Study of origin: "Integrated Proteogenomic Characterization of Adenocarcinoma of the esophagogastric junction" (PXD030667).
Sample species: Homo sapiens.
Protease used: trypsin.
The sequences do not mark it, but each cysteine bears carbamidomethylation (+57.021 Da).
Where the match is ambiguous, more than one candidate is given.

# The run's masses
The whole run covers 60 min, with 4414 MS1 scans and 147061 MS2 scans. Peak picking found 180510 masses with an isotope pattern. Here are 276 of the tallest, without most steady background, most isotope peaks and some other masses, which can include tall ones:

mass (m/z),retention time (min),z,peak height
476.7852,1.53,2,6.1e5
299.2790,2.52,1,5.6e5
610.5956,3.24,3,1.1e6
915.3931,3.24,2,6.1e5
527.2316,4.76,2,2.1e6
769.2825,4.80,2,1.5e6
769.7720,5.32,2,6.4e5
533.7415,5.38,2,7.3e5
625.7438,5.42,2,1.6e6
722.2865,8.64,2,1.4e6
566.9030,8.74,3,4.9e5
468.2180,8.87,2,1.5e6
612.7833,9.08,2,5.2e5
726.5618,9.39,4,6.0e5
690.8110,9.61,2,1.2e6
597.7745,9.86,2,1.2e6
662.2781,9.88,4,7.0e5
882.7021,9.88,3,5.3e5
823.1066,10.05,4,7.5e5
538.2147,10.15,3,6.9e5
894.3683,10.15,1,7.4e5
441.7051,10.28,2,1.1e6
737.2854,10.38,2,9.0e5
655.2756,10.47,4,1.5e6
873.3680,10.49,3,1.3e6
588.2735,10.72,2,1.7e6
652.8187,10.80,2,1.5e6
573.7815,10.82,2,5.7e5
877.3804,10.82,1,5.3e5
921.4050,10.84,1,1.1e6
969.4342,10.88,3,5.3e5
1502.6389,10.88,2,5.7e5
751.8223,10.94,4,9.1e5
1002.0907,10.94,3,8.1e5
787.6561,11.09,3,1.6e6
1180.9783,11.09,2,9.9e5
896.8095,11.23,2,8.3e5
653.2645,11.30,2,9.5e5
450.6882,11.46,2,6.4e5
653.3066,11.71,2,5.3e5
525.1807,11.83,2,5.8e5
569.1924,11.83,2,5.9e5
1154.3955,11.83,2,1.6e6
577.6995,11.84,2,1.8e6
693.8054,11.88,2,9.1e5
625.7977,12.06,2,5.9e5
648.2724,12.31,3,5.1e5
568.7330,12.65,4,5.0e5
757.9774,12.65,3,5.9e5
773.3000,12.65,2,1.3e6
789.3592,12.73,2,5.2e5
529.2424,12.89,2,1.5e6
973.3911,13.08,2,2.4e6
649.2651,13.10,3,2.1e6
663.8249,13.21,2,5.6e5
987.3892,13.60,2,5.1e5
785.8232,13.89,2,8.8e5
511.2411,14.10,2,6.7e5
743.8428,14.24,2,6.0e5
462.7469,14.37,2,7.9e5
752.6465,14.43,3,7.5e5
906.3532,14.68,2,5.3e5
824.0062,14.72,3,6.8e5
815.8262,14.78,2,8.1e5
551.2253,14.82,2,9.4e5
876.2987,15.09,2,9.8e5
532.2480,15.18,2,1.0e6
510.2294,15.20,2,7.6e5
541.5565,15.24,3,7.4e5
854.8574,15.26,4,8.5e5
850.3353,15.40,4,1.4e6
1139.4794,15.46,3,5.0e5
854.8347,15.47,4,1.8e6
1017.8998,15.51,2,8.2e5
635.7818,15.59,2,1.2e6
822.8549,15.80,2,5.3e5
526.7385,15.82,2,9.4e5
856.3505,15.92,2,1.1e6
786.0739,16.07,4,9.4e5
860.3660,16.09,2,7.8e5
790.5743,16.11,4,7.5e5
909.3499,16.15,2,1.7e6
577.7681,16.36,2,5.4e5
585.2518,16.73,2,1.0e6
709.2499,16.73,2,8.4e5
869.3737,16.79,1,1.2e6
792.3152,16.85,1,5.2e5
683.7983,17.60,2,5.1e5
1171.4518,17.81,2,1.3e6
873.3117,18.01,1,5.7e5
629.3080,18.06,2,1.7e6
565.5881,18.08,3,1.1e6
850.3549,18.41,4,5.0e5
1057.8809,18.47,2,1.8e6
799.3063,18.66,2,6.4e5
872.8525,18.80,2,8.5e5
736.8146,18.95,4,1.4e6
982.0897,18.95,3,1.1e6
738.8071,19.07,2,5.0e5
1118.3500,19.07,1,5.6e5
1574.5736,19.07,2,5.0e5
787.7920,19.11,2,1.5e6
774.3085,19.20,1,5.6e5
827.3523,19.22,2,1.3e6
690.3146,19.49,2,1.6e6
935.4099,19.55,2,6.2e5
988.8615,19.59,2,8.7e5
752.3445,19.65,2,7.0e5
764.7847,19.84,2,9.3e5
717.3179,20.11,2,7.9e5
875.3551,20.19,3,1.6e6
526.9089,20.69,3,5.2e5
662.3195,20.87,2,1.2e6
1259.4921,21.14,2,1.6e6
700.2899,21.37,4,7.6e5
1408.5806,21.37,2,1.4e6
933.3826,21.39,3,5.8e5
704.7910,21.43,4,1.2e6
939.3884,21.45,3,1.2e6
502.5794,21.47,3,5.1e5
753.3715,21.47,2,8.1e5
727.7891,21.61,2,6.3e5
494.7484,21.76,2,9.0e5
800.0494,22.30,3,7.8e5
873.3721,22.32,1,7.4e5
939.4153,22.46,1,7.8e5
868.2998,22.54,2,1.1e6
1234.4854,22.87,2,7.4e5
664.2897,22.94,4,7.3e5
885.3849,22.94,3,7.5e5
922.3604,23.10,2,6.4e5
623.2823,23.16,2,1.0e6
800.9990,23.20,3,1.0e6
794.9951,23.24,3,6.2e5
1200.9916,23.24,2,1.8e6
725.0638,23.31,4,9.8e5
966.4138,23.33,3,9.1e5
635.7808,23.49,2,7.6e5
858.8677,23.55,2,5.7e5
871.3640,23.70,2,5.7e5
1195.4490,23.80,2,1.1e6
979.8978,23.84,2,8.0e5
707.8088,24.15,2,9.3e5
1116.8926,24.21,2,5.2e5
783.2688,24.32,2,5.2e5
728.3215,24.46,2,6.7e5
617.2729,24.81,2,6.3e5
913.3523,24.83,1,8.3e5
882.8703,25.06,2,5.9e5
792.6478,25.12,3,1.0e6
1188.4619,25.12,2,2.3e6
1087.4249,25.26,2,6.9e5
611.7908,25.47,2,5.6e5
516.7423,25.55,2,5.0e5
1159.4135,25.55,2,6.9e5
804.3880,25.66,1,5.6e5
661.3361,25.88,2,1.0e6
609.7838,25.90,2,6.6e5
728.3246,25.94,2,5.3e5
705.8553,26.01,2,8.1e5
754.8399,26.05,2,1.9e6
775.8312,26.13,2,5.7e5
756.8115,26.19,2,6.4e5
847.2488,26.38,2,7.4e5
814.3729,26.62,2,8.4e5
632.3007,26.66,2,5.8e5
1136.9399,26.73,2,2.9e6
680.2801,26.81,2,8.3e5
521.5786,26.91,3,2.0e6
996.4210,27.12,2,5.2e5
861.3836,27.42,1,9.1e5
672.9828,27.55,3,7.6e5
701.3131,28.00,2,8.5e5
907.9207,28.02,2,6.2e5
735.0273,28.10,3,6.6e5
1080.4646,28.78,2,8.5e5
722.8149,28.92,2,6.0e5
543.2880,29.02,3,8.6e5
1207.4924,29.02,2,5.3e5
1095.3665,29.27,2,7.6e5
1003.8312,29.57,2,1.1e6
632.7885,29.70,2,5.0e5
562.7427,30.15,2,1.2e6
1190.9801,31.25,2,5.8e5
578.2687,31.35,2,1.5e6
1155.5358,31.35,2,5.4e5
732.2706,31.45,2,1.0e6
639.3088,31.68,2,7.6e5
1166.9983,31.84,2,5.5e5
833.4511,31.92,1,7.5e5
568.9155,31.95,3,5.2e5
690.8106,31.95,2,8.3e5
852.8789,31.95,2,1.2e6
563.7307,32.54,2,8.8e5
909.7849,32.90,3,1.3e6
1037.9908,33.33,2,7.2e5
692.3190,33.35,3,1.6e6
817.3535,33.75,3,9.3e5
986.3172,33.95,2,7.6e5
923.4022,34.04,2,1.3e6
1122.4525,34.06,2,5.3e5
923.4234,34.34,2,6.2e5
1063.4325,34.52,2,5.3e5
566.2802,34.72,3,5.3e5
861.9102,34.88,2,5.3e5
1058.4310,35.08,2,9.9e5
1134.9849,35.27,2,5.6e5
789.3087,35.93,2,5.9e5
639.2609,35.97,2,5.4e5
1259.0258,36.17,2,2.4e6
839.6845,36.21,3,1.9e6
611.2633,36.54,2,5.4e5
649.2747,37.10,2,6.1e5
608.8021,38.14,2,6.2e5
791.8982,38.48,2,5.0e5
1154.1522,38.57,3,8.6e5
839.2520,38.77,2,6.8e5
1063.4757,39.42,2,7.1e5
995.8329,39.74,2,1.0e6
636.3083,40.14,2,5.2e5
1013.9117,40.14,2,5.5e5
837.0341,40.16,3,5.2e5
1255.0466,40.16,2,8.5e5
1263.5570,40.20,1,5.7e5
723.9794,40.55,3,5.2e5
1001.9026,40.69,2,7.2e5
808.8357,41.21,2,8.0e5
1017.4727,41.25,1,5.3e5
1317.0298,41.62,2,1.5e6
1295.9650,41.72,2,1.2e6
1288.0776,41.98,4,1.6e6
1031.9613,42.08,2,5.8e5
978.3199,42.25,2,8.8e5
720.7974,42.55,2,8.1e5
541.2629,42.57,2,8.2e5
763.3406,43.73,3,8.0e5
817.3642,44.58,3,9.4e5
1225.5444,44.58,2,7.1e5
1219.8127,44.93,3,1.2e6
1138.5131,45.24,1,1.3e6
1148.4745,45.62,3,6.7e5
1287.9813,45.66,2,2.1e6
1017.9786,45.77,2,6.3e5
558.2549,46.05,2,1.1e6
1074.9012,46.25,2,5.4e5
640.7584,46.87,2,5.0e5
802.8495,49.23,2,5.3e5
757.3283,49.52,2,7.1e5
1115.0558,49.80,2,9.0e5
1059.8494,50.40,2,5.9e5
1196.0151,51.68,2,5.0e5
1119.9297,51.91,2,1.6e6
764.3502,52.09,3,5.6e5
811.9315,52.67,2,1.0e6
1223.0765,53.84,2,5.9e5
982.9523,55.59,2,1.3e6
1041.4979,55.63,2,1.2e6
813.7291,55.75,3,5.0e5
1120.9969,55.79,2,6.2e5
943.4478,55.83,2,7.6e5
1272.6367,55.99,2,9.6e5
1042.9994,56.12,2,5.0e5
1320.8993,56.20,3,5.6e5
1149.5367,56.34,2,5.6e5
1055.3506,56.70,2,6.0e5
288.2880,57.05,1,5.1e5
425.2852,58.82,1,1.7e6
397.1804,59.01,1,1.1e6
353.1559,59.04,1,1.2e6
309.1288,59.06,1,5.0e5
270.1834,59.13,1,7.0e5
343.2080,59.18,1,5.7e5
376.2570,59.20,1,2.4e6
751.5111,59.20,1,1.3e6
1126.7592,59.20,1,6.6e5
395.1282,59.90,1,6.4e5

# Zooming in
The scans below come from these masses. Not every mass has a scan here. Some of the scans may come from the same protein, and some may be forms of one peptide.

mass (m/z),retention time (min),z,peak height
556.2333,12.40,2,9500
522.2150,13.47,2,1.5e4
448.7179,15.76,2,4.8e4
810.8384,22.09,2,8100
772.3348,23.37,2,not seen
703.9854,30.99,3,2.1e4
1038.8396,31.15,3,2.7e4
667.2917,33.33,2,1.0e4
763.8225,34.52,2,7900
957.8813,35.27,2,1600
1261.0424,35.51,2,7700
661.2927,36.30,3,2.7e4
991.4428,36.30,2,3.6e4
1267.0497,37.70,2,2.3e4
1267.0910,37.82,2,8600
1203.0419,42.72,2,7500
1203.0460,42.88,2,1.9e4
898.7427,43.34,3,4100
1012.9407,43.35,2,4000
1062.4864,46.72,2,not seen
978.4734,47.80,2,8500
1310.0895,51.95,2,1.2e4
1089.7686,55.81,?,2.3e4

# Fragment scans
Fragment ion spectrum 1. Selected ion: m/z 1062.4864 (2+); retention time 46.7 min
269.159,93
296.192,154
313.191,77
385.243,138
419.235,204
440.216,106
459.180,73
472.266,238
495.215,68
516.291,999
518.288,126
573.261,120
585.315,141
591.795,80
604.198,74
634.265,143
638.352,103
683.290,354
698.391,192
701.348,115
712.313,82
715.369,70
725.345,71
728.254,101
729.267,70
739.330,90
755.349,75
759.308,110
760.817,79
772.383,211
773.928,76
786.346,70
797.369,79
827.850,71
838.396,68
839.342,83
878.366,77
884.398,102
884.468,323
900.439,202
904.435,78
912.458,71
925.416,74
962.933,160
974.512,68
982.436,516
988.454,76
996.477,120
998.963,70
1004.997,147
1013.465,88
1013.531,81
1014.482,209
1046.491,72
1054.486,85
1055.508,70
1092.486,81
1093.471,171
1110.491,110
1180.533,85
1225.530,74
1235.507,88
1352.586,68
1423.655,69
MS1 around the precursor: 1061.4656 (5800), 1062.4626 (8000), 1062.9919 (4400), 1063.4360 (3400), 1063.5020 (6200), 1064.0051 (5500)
What each peak is: y4 = 516.291, y8 = 982.436, y5 = 683.290, y8-H3PO4 = 884.468, b8 = 772.383, b10 = 1014.482, y3 = 419.235, b9 = 900.439, y6-H3PO4 = 698.391, y9-NH3 = 1093.471, b3-H2O = 296.192, y5-H3PO4 = 585.315, b4 = 385.243, b10-H2O = 996.477, b7 = 701.348, y9 = 1110.491, y12++ = 712.313, y9-H2O = 1092.486, y13-NH3++ = 760.817, b8-NH3 = 755.349, y7 = 925.416, y11 = 1352.586
Best hit: VTLASDNAQNQGELS(ph)PPFR (prob. 99%)

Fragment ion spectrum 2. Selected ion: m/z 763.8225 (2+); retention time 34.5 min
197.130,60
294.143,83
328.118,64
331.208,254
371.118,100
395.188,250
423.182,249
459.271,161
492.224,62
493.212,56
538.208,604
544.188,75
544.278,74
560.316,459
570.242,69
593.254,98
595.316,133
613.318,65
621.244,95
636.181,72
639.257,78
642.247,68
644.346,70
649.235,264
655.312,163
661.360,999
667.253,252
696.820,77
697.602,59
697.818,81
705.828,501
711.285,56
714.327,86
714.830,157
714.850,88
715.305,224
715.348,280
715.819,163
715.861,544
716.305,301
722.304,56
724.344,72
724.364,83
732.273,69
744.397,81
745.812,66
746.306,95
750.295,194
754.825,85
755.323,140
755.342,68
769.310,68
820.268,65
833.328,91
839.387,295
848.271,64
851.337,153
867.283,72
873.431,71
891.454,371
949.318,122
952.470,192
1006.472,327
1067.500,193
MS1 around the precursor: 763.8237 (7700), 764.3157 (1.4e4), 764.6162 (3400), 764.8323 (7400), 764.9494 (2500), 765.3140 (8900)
What each peak is: y6 = 661.360, b5-H3PO4 = 538.208, y5 = 560.316, y8 = 891.454, y9 = 1006.472, y3 = 331.208, b6-H3PO4 = 667.253, b4-H3PO4 = 423.182, y4 = 459.271, prec-H3PO4++ = 714.830, prec-NH3++ = 755.323, b8-H2O = 949.318, prec-H2O++ = 754.825, b3-H3PO4 = 294.143, y7-H2O = 744.397, b5 = 636.181, y8-H2O = 873.431, y6-NH3 = 644.346, b7-H2O = 848.271, a2 = 197.130
Best hit: (pyro)-QLS(ph)EDETTTQGVR (prob. 99%)

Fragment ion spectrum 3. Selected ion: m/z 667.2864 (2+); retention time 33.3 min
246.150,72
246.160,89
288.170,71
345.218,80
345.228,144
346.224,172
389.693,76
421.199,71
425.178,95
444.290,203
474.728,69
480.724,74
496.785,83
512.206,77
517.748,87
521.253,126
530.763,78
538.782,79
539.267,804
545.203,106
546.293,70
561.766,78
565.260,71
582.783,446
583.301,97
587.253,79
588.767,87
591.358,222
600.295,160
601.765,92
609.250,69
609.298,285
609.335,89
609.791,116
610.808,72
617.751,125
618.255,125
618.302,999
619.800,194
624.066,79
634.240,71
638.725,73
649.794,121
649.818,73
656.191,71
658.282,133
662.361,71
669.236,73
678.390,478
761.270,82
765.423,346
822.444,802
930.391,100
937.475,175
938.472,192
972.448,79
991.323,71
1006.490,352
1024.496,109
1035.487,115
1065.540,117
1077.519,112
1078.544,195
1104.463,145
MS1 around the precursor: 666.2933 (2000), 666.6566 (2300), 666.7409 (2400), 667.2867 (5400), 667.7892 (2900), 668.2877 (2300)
What each peak is: prec-H3PO4++ = 618.302, y11-H3PO4++ = 539.267, y8 = 822.444, y6 = 678.390, y12-H3PO4++ = 582.783, y10-H3PO4 = 1006.490, y7 = 765.423, y5 = 591.358, y4 = 444.290, y9 isotope = 938.472, y9 = 937.475, y10 = 1104.463, y3 = 345.228, prec-H2O++ = 658.282, y11-H3PO4 = 1077.519, y2 = 246.160, b7 = 656.191
Best hit: ASAS(ph)DGSSFVVAR (prob. 98%)

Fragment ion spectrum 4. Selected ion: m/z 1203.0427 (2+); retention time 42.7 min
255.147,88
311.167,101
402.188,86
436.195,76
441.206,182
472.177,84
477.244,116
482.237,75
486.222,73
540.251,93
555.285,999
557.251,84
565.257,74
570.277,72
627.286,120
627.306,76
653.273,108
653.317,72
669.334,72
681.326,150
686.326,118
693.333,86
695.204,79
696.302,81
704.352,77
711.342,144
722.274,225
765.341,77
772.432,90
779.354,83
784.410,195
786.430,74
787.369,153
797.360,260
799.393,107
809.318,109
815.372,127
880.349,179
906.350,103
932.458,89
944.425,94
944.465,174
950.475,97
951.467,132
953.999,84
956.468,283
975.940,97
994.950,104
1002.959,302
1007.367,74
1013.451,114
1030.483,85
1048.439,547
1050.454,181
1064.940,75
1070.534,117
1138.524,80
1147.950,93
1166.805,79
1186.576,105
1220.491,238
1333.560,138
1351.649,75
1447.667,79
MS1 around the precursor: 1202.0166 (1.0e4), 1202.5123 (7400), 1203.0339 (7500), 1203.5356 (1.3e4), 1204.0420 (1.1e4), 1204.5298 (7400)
What each peak is: y5 = 555.285, y10 = 1048.439, b7-H2O = 797.360, y12 = 1220.491, y6 = 722.274, y4-NH3 = 441.206, y8 = 880.349, a7 = 787.369, y7-H3PO4 = 711.342, y13 = 1333.560, b7 = 815.372, b5 = 627.286, y7 = 809.318, y10-H3PO4 = 950.475, b3 = 402.188, b6-H2O = 696.302
Best hit: LCQPQSTGSLLGDPAASS(ph)PPGER (prob. 85%)

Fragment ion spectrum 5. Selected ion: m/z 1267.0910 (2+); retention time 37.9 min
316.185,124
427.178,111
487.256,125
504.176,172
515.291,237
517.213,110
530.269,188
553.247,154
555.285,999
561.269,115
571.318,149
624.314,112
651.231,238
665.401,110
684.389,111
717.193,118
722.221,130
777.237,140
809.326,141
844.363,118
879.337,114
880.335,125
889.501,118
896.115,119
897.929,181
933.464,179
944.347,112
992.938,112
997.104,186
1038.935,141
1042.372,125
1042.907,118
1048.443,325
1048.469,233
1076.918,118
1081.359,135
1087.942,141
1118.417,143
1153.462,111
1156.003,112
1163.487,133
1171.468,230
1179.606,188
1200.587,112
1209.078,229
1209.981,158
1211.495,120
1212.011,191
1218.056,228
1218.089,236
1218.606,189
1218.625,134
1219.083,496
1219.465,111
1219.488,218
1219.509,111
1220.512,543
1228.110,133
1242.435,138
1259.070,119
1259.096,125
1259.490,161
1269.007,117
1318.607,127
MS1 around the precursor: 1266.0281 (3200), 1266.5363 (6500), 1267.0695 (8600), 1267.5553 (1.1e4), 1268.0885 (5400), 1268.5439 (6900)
Compared with scan 4, the neutral mass is about 128.10 Da heavier. Recurring here: that scan's y5, y7, y10 and y12.
What each peak is: y5 = 555.285, y12 = 1220.512, y10 = 1048.443, prec-H3PO4++ = 1218.089, b4 = 530.269, b18-NH3++ = 897.929, y7 = 809.326, y11 = 1163.487, y6-H3PO4 = 624.314, b11 = 1200.587
Best hit: KLCQPQSTGSLLGDPAASS(ph)PPGER (prob. 85%)

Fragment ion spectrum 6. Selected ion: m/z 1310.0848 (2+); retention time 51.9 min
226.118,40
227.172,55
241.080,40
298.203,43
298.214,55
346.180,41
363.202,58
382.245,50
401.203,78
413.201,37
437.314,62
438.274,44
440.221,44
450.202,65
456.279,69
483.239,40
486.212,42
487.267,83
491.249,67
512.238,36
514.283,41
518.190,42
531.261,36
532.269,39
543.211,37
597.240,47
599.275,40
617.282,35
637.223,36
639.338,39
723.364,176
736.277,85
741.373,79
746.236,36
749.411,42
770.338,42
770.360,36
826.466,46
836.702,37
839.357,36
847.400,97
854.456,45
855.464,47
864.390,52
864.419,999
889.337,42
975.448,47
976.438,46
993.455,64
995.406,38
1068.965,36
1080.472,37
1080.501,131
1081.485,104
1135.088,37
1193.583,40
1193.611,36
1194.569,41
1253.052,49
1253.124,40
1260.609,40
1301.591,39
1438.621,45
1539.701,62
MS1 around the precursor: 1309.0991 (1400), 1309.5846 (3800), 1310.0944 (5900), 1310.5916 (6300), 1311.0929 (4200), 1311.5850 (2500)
What each peak is: y7 = 864.419, y9 = 1080.501, b10 = 1081.485, y7-NH3 = 847.400, b8-H3PO4 = 741.373, internal LASE = 401.203, b5 = 456.279, y4 = 491.249, y8 = 993.455, b14 = 1539.701, y3 = 363.202, b3 = 298.214, y8-H2O = 975.448, b9-H3PO4 isotope = 855.464, y8-NH3 = 976.438, b9-H3PO4 = 854.456, b5-H2O = 438.274, y10 = 1193.583, prec-NH3++ = 1301.591, b8 = 839.357
Best hit: AILASESS(ph)IETEDLSEPEFQSTR (prob. 50%); alternatively AILASES(ph)SIETEDLSEPEFQSTR (prob. 40%); alternatively AILAS(ph)ESSIETEDLSEPEFQSTR (prob. 10%)
Localization is not certain.

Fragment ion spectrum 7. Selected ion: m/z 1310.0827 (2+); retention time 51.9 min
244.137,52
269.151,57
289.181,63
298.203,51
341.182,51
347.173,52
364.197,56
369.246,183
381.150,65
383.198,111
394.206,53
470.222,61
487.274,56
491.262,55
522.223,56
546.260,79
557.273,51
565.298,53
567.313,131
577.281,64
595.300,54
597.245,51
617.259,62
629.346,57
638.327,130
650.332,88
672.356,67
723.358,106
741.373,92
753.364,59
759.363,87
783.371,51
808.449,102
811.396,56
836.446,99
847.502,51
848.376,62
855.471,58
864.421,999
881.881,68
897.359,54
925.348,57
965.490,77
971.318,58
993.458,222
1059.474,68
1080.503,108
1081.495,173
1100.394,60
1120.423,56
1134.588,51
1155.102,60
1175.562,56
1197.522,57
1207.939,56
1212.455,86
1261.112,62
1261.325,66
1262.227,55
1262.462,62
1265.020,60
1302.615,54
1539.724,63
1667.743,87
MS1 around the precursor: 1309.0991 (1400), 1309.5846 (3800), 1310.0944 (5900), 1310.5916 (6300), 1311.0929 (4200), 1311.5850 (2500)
What each peak is: y7 = 864.421, y8 = 993.458, b4 = 369.246, b10 = 1081.495, b6-H2O = 567.313, y5 = 638.327, y9 = 1080.503, b8-H3PO4 = 741.373, y14 = 1667.743, b7 = 672.356, prec-H3PO4++ = 1261.112, y10-H2O = 1175.562, y4 = 491.262
Best hit: AILASESS(ph)IETEDLSEPEFQSTR (prob. 70%); alternatively AILASES(ph)SIETEDLSEPEFQSTR (prob. 5%); alternatively AILAS(ph)ESSIETEDLSEPEFQSTR (prob. 5%)
Localization is not certain.

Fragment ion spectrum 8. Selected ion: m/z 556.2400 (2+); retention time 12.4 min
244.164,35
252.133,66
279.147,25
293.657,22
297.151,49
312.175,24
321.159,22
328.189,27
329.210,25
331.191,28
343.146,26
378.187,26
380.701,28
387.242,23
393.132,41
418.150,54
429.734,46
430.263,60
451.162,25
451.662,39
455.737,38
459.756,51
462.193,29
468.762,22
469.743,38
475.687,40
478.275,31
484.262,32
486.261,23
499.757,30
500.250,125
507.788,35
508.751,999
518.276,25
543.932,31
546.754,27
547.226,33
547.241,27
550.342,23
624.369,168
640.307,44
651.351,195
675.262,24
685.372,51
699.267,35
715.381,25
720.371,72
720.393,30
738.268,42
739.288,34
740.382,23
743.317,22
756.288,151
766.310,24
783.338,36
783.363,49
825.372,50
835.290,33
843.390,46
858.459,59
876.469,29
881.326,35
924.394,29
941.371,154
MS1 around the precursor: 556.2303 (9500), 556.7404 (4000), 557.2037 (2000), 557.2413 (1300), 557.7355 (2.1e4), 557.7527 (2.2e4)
What each peak is: y11 = 941.371, y8 = 756.288, y11-H3PO4 = 843.390, y8-H2O = 738.268, y7 = 699.267, y11-H2O++ = 462.193, prec-H2O++ = 547.241
Best hit: GLGGAGGGSS(ph)PSK (prob. 60%); alternatively GLGGAGGGS(ph)SPSK (prob. 20%); alternatively GLGGAGGGSSPS(ph)K (prob. 10%)
Localization is not certain.

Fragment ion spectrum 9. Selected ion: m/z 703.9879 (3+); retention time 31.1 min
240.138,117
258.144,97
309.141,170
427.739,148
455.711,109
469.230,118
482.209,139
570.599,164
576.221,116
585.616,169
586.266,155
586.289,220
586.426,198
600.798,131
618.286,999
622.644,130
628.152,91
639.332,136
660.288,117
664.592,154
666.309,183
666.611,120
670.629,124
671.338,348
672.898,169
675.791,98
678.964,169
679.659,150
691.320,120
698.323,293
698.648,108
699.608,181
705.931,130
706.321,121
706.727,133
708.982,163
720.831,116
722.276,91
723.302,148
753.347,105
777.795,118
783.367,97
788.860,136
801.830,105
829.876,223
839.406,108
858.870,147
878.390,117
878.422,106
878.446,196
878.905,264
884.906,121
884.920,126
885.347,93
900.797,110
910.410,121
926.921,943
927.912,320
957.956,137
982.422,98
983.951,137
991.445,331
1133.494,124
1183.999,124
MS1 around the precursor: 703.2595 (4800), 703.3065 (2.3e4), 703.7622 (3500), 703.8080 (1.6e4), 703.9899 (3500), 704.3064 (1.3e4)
What each peak is: y15+++ = 618.286, y15++ = 926.921, prec-H3PO4+++ = 671.338, y16++ = 991.445, prec-NH3+++ = 698.323, y13++ = 829.876, b10++ = 600.798, y7 = 910.410, b2-H2O = 240.138, y14++ = 878.390, y7++ = 455.711, y16-H2O++ = 982.422, b2 = 258.144
Best hit: KEPPTIRPNS(ph)PYDLCSR (prob. 50%)

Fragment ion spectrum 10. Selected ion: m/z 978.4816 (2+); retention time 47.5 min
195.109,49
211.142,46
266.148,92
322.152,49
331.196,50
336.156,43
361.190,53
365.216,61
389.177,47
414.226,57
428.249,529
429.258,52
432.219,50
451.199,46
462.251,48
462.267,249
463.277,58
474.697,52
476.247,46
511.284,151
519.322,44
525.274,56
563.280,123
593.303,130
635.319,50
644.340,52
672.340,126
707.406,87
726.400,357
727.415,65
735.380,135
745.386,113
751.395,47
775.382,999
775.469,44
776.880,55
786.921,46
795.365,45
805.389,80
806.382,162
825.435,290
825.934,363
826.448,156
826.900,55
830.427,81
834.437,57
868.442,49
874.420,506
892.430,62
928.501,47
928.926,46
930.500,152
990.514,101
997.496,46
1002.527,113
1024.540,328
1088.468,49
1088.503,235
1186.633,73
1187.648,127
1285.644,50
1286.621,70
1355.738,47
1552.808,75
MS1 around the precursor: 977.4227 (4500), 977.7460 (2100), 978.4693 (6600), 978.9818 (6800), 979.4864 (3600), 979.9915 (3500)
What each peak is: y15++ = 775.382, y4 = 428.249, y15-H3PO4++ = 726.400, internal PPAPV = 462.267, y10 = 1088.503, y5-H3PO4 = 511.284, b7 = 672.340, y10-H3PO4 = 990.514, internal PPA = 266.148, y7-H3PO4 = 707.406, y7 = 805.389, y12-H3PO4 = 1186.633, internal PAPV = 365.216, a7 = 644.340, y3 = 331.196, b9 = 868.442, b4-H2O = 389.177, internal STF = 336.156
Best hit: ASTFPPAPVPGEPVT(ph)PPSK (prob. 90%)

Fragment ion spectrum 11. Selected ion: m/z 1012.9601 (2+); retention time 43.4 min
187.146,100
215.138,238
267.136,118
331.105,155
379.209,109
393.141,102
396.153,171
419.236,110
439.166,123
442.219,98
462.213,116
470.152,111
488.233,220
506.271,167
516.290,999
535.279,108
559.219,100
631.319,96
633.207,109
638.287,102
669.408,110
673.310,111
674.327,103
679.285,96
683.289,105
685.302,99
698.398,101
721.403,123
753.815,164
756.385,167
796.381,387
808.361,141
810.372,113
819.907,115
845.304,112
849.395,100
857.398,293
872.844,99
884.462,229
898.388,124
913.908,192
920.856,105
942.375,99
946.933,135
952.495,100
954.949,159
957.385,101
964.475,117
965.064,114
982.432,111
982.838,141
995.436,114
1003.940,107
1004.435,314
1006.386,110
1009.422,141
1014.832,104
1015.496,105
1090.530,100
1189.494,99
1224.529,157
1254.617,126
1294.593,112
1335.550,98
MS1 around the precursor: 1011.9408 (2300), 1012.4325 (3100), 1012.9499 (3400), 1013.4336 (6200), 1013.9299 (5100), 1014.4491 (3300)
Compared with scan 1, this peptide measures about 99.05 Da lighter. Shared peaks include that scan's y3, y4, y5 and y8.
What each peak is: y4 = 516.290, y6 = 796.381, prec-NH3++ = 1004.435, b2 = 215.138, y8-H3PO4 = 884.462, b5 = 488.233, y10 = 1224.529, y11-H3PO4 = 1254.617, b9-NH3 = 898.388, b7 = 673.310, y8 = 982.432, y3 = 419.236, prec-H2O++ = 1003.940, y5 = 683.289, y6-H3PO4 = 698.398, a2 = 187.146, y11-NH3 = 1335.550
Best hit: TLASDNAQNQGELS(ph)PPFR (prob. 99%)

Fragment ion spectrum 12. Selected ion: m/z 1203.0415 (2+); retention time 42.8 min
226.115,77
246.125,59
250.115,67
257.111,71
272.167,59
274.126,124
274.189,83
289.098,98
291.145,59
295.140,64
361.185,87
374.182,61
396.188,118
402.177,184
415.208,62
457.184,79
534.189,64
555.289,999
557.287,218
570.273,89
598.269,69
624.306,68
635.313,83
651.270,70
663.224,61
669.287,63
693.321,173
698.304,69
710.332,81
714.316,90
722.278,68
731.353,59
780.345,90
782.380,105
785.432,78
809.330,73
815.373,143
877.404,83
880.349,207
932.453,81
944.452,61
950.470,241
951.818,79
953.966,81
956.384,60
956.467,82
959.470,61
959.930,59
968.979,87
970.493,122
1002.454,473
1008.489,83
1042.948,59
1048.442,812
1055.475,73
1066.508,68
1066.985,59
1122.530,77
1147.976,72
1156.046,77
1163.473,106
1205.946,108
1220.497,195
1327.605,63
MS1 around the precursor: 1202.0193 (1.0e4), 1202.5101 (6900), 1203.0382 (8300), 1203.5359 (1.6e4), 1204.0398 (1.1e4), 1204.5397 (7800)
The same precursor as scan 4 and at about the same time. Shared peaks include that scan's b7, y5, y6, y7, y8, y10 and y12.
What each peak is: y5 = 555.289, y10 = 1048.442, y20++ = 1002.454, y10-H3PO4 = 950.470, y8 = 880.349, y12 = 1220.497, b3 = 402.177, b7 = 815.373, b2 = 274.126, y11 = 1163.473, y8-H3PO4 = 782.380, internal CQ = 289.098, b6 = 714.316, y3 = 361.185, y12-H3PO4 = 1122.530, y7 = 809.330, b10-NH3 = 1055.475, y6-H3PO4 = 624.306, y6 = 722.278, a3 = 374.182, a2 = 246.125
Best hit: LCQPQSTGSLLGDPAASS(ph)PPGER (prob. 98%)

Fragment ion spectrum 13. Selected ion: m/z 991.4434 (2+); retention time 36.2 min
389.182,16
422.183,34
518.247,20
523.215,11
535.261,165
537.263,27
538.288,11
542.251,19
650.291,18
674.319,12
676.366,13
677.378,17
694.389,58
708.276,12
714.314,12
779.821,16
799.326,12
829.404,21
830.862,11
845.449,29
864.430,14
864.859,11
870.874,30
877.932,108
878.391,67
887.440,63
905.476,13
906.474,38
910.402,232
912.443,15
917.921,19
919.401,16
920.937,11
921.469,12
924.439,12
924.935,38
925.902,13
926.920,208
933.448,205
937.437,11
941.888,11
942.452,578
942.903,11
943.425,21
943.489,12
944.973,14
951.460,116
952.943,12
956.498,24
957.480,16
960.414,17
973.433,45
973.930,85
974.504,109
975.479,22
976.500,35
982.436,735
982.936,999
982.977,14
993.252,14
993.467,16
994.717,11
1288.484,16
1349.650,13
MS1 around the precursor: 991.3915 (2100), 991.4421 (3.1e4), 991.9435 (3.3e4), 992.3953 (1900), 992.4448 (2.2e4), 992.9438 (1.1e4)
What each peak is: prec-NH3++ = 982.936, prec-H2O++ = 982.436, prec-H3PO4++ = 942.452, y7 = 910.402, y15++ = 926.920, y4 = 535.261, b9-H3PO4 = 974.504, y15-H3PO4++ = 877.932, y14++ = 878.391, b6 = 694.389, y3 = 422.183, y14-H3PO4++ = 829.404, y15-H2O++ = 917.921, y5 = 650.291, y10 = 1288.484, b12-H3PO4 = 1349.650, b6-H2O = 676.366, b8 = 905.476, b5 = 538.288
Best hit: EPPTIRPNS(ph)PYDLCSR (prob. 99%)

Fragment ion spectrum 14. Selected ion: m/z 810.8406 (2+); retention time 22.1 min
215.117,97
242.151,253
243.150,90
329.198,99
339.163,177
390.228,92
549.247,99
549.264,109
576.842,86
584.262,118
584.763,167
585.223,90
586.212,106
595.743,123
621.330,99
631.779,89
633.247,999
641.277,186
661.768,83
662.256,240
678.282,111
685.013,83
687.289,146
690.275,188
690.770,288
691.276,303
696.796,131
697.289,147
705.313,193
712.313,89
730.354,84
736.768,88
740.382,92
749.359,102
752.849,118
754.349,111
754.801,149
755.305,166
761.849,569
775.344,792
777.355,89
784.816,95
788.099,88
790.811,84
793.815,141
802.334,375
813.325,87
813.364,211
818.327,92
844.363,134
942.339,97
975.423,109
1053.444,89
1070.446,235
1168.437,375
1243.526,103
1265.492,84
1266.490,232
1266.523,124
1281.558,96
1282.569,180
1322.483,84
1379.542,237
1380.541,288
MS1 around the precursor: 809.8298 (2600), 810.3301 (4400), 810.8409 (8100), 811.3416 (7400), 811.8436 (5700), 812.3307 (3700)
What each peak is: y11++ = 633.247, y7 = 775.344, prec-H3PO4++ = 761.849, prec-NH3++ = 802.334, y10 = 1168.437, y13 isotope = 1380.541, b2 = 242.151, y13 = 1379.542, y10-H3PO4 = 1070.446, y14-H3PO4++ = 705.313, y13++ = 690.275, y13-H3PO4++ = 641.277, b4-NH3 = 339.163, y11-H3PO4++ isotope = 584.763, y8-H3PO4 = 844.363, y11-H3PO4++ = 584.262, y6 = 678.282, y5 = 549.247, y8 = 942.339, y13-H3PO4 = 1281.558, y11 = 1265.492, y12++ = 661.768
Best hit: LQGGPPES(ph)PEDESAK (prob. 99%)

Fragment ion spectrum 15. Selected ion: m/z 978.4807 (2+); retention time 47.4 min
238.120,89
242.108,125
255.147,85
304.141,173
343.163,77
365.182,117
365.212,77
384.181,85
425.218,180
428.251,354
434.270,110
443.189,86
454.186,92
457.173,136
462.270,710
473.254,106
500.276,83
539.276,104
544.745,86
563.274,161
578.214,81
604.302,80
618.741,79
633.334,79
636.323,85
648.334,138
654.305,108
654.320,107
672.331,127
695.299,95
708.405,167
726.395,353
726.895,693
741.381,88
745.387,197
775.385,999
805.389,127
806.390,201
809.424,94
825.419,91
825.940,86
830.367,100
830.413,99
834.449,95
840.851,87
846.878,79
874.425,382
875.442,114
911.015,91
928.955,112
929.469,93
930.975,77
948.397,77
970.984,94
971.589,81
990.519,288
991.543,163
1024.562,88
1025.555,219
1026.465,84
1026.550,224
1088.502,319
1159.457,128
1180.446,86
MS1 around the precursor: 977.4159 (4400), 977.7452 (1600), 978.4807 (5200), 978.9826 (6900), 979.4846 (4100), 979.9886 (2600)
The same precursor as scan 10 and at about the same time. The peaks in common include that scan's b7, y4, y7, y10 and y15++.
What each peak is: y15++ = 775.385, internal PPAPV = 462.270, y4 = 428.251, y15-H3PO4++ = 726.395, y10 = 1088.502, y10-H3PO4 = 990.519, y7 = 805.389, b7 = 672.331, b7-H2O = 654.320, y10++ = 544.745
Best hit: ASTFPPAPVPGEPVT(ph)PPSK (prob. 90%)

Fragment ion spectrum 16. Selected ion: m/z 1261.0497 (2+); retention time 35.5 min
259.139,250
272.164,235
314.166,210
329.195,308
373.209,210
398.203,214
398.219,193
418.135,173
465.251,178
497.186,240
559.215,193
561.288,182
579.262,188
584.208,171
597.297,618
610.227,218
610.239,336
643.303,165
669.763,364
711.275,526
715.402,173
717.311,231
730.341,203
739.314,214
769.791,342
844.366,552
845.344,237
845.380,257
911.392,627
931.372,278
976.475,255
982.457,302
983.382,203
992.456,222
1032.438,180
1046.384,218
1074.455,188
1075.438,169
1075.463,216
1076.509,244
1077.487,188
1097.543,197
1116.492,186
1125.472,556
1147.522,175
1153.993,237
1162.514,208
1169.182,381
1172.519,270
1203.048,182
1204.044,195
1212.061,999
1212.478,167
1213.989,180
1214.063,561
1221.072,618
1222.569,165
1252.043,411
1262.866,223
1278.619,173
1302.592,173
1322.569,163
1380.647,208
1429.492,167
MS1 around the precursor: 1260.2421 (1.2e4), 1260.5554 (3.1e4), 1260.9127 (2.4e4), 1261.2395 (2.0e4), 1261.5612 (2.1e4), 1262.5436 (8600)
What each peak is: prec-H3PO4++ = 1212.061, y9 = 911.392, b6 = 597.297, y21++ = 1125.472, b8 = 844.366, y7 = 711.275, prec-H2O++ = 1252.043, y6 = 610.239, y3 = 329.195, y19-H3PO4++ = 982.457, y10-H3PO4 = 976.475, y21-H3PO4++ = 1076.509, b3 = 272.164, y10 isotope = 1075.463, y14++ = 739.314, b4 = 373.209, y4-H3PO4 = 398.219, y10 = 1074.455, y21-H2O++ = 1116.492, y13-H3PO4 = 1278.619
Best hit: GTLTSHCSSLTSSQYSLTGGS(ph)PGR (prob. 98%)

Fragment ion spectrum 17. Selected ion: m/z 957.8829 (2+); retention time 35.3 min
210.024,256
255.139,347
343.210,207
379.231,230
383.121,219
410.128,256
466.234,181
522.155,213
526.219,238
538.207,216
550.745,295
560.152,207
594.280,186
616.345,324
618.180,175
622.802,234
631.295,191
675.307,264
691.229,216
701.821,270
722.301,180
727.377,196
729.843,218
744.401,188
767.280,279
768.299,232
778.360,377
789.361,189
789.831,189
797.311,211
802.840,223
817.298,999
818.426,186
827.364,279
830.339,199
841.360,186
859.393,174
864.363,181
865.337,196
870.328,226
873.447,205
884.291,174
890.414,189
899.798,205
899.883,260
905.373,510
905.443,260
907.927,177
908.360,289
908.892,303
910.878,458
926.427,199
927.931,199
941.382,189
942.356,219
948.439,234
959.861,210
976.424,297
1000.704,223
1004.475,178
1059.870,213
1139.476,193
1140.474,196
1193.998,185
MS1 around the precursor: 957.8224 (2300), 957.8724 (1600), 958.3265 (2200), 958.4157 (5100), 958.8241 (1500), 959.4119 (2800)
What each peak is: y14++ = 817.298, y8 = 905.373, prec-H3PO4++ = 908.892, y9 = 976.424, y14-H3PO4++ = 768.299, b4 = 379.231, y3 = 343.210, y15-NH3++ = 865.337, y10 isotope = 1140.474, y10 = 1139.476, b8-H3PO4 = 841.360
Best hit: APLPS(ph)DDYAADESCAPR (prob. 90%)

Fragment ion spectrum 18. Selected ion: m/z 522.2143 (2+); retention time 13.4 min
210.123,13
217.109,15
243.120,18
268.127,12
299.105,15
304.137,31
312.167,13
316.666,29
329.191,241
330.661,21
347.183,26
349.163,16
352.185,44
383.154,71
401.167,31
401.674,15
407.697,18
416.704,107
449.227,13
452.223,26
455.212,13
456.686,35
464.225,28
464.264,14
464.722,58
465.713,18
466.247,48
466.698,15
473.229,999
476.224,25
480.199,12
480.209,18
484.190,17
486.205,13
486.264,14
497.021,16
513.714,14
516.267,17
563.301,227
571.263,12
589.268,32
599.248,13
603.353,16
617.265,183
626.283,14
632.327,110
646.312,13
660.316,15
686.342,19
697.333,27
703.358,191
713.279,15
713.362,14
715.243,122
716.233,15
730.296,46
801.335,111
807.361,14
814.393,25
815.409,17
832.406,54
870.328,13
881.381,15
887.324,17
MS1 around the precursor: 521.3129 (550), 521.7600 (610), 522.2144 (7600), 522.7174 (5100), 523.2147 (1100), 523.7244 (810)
What each peak is: prec-H3PO4++ = 473.229, y3 = 329.191, y5 = 563.301, y7-H3PO4 = 703.358, b6-H3PO4 = 617.265, b6 = 715.243, y7 = 801.335, y6-H3PO4 = 632.327, y8-H3PO4++ = 416.704, b4-H3PO4 = 383.154, y8-H3PO4 = 832.406, y4 = 466.247, y6 = 730.296, y7-H3PO4++ = 352.185, y8-H2O++ = 456.686, y7++ = 401.167, y6-H3PO4++ = 316.666, b5-H3PO4 = 480.209, y6-NH3 = 713.279, prec-NH3++ = 513.714, y4-NH3 = 449.227, y3-NH3 = 312.167
Best hit: (ac)-AEAS(ph)PHPGR (prob. 99%)

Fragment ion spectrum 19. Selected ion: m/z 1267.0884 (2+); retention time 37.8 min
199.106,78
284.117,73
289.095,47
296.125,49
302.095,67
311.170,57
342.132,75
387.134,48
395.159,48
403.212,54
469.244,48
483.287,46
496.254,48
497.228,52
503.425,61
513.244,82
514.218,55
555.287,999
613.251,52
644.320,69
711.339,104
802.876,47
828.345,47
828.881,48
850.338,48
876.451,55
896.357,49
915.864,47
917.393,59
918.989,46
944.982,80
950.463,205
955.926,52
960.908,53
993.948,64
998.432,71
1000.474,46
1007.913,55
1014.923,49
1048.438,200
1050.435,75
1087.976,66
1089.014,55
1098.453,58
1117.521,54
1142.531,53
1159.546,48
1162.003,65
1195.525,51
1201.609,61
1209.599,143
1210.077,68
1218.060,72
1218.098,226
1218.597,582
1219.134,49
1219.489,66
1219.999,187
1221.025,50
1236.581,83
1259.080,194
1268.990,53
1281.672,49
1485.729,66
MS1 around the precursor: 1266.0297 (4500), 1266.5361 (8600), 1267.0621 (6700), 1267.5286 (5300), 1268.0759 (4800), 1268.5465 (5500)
What each peak is: y5 = 555.287, prec-H3PO4++ isotope = 1218.597, prec-H3PO4++ = 1218.098, y10-H3PO4 = 950.463, y10 = 1048.438, y7-H3PO4 = 711.339, b4-NH3 = 513.244, b14 = 1485.729, y20-NH3++ = 993.948, b9 = 1000.474
Best hit: KLCQPQSTGSLLGDPAASS(ph)PPGER (prob. 55%)

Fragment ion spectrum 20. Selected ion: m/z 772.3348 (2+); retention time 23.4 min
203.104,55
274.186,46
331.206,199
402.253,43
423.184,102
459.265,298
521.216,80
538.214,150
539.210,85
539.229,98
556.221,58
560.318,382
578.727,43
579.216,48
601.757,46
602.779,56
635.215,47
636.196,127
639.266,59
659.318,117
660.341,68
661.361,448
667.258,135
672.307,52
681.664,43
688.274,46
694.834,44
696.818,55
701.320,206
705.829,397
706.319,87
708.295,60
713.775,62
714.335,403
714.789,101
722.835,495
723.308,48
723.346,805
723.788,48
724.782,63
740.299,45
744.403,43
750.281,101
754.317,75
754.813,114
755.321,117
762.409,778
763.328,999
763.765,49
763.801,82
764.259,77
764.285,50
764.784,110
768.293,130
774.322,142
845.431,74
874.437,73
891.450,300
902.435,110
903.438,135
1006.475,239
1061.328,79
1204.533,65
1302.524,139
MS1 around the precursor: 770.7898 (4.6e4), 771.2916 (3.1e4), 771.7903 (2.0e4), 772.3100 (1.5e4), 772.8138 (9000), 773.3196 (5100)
Compared with scan 2, the neutral mass is about 17.02 Da heavier. The peaks in common include scan 2's y3, y4, y5, y6, y8 and y9.
What each peak is: prec-H2O++ = 763.328, prec-H3PO4++ = 723.346, y7 = 762.409, y6 = 661.361, y5 = 560.318, y8 = 891.450, y4 = 459.265, y9 = 1006.475, y3 = 331.206, y11 = 1302.524, b5-NH3 = 636.196, y12-H3PO4++ = 659.318, y11-H3PO4 = 1204.533, y11-H3PO4++ = 602.779, y2 = 274.186, y7-H2O = 744.403
Best hit: QLS(ph)EDETTTQGVR (prob. 99%)

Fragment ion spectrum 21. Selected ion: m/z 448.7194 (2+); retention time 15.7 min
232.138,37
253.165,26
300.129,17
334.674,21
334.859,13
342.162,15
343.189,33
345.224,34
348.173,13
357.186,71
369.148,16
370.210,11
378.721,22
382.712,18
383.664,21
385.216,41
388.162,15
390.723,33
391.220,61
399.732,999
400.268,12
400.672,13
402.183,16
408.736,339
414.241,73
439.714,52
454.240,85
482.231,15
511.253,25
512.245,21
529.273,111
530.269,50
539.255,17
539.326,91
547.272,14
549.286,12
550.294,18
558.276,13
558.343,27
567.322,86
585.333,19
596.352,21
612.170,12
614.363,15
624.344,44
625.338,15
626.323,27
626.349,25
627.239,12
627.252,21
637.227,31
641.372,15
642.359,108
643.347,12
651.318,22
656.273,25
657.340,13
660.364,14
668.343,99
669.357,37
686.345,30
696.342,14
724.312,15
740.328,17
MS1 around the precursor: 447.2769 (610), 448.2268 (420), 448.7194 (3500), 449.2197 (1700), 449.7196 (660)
What each peak is: prec-H3PO4++ = 399.732, y5-H3PO4 = 529.273, b5-H3PO4 = 567.322, b4-H3PO4 = 454.240, y4-H3PO4 = 414.241, prec-H2O++ = 439.714, b6-H3PO4 = 624.344, b3 = 385.216, y2 = 232.138, y3 = 345.224, y6-H3PO4++ = 343.189, b2-NH3 = 253.165, y6-NH3++ = 383.664, y5 = 627.252
Best hit: LRDS(ph)LGR (prob. 99%)

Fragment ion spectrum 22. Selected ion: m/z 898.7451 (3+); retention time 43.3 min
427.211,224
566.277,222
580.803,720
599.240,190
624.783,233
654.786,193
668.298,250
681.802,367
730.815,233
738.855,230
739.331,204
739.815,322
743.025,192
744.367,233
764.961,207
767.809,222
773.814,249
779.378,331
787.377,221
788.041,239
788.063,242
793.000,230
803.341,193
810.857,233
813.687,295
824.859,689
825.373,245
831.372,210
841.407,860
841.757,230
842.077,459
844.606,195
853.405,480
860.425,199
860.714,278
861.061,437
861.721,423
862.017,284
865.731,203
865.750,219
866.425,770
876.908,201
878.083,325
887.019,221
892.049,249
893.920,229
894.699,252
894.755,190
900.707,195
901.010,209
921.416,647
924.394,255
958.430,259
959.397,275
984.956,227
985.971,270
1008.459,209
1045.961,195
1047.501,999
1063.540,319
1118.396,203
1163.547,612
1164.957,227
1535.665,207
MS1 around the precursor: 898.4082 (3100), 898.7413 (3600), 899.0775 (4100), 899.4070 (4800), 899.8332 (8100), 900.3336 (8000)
What each peak is: y10++ = 580.803, b18++ = 921.416, y7 = 853.405, y9 = 1063.540, b14-NH3++ = 730.815, y7++ = 427.211, b14++ = 739.331
Best hit: S(ph)PGQPSSLRSDDGLGPPLPPPEEER (prob. 40%); alternatively SPGQPS(ph)SLRSDDGLGPPLPPPEEER (prob. 10%)
Localization is not certain.

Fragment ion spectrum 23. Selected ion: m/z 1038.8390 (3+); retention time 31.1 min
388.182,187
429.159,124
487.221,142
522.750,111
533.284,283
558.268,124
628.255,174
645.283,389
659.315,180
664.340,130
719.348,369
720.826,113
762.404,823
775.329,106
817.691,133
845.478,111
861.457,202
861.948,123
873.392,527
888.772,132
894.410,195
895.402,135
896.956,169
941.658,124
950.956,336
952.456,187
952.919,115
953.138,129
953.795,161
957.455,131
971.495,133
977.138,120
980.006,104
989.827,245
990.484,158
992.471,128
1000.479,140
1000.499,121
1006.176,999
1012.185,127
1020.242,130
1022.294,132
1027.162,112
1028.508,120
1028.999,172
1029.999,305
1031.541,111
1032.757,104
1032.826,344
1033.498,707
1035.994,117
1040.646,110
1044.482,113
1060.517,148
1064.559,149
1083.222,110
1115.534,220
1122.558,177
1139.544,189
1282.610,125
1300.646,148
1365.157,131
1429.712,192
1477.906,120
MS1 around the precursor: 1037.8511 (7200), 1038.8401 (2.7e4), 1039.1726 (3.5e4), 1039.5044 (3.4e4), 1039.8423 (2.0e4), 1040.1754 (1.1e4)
What each peak is: none made
Best hit: unknown

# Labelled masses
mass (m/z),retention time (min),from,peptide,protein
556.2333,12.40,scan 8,GLGGAGGGSS(ph)PSK (site uncertain),SZT2
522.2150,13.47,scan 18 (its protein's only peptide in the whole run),(ac)-AEAS(ph)PHPGR,RNF126 (rests on one peptide)
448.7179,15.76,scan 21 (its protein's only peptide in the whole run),LRDS(ph)LGR,ACAD9 (rests on one peptide)
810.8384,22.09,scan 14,LQGGPPES(ph)PEDESAK,LURAP1
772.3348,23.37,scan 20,QLS(ph)EDETTTQGVR,NHSL2
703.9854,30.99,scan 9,KEPPTIRPNS(ph)PYDLCSR (only a guess),"USP28, if the peptide is right"
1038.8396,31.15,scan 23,unlabelled,-
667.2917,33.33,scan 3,ASAS(ph)DGSSFVVAR,GLIPR2
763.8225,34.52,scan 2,(pyro)-QLS(ph)EDETTTQGVR,NHSL2
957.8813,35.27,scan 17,APLPS(ph)DDYAADESCAPR,SZT2
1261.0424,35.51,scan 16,GTLTSHCSSLTSSQYSLTGGS(ph)PGR,LURAP1
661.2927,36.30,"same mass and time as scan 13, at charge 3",EPPTIRPNS(ph)PYDLCSR,USP28
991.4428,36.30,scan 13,EPPTIRPNS(ph)PYDLCSR,USP28
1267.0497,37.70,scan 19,KLCQPQSTGSLLGDPAASS(ph)PPGER (uncertain),"ELL, if the peptide is right"
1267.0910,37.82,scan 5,KLCQPQSTGSLLGDPAASS(ph)PPGER,ELL
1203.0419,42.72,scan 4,LCQPQSTGSLLGDPAASS(ph)PPGER,ELL
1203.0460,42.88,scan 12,LCQPQSTGSLLGDPAASS(ph)PPGER,ELL
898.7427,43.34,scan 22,S(ph)PGQPSSLRSDDGLGPPLPPPEEER (only a guess),"SZT2, if the peptide is right"
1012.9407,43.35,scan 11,TLASDNAQNQGELS(ph)PPFR,SZT2
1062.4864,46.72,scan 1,VTLASDNAQNQGELS(ph)PPFR,SZT2
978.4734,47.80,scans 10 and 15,ASTFPPAPVPGEPVT(ph)PPSK,SZT2
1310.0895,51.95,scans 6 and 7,AILASESS(ph)IETEDLSEPEFQSTR (site uncertain),SZT2
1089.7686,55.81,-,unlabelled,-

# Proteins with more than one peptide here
- Scans 1, 6, 7, 8, 10, 11, 15 and 17: 6 peptides of KICSTOR complex protein SZT2 (SZT2, Q5T011). These scans cover residues 710-722, 1195-1213, 1382-1404, 2006-2022 and 2420-2438 of its 3432 residues. Scan 22 may belong here too.
- Scans 4, 5 and 12: 2 peptides of RNA polymerase II elongation factor ELL (ELL, P55199). These scans cover residues 291-314 of its 621 residues. Scan 19 may belong here too.
- Scans 14 and 16: 2 peptides of Leucine rich adaptor protein 1 (LURAP1, Q96LR2). These scans cover residues 98-121 and 206-220 of its 239 residues.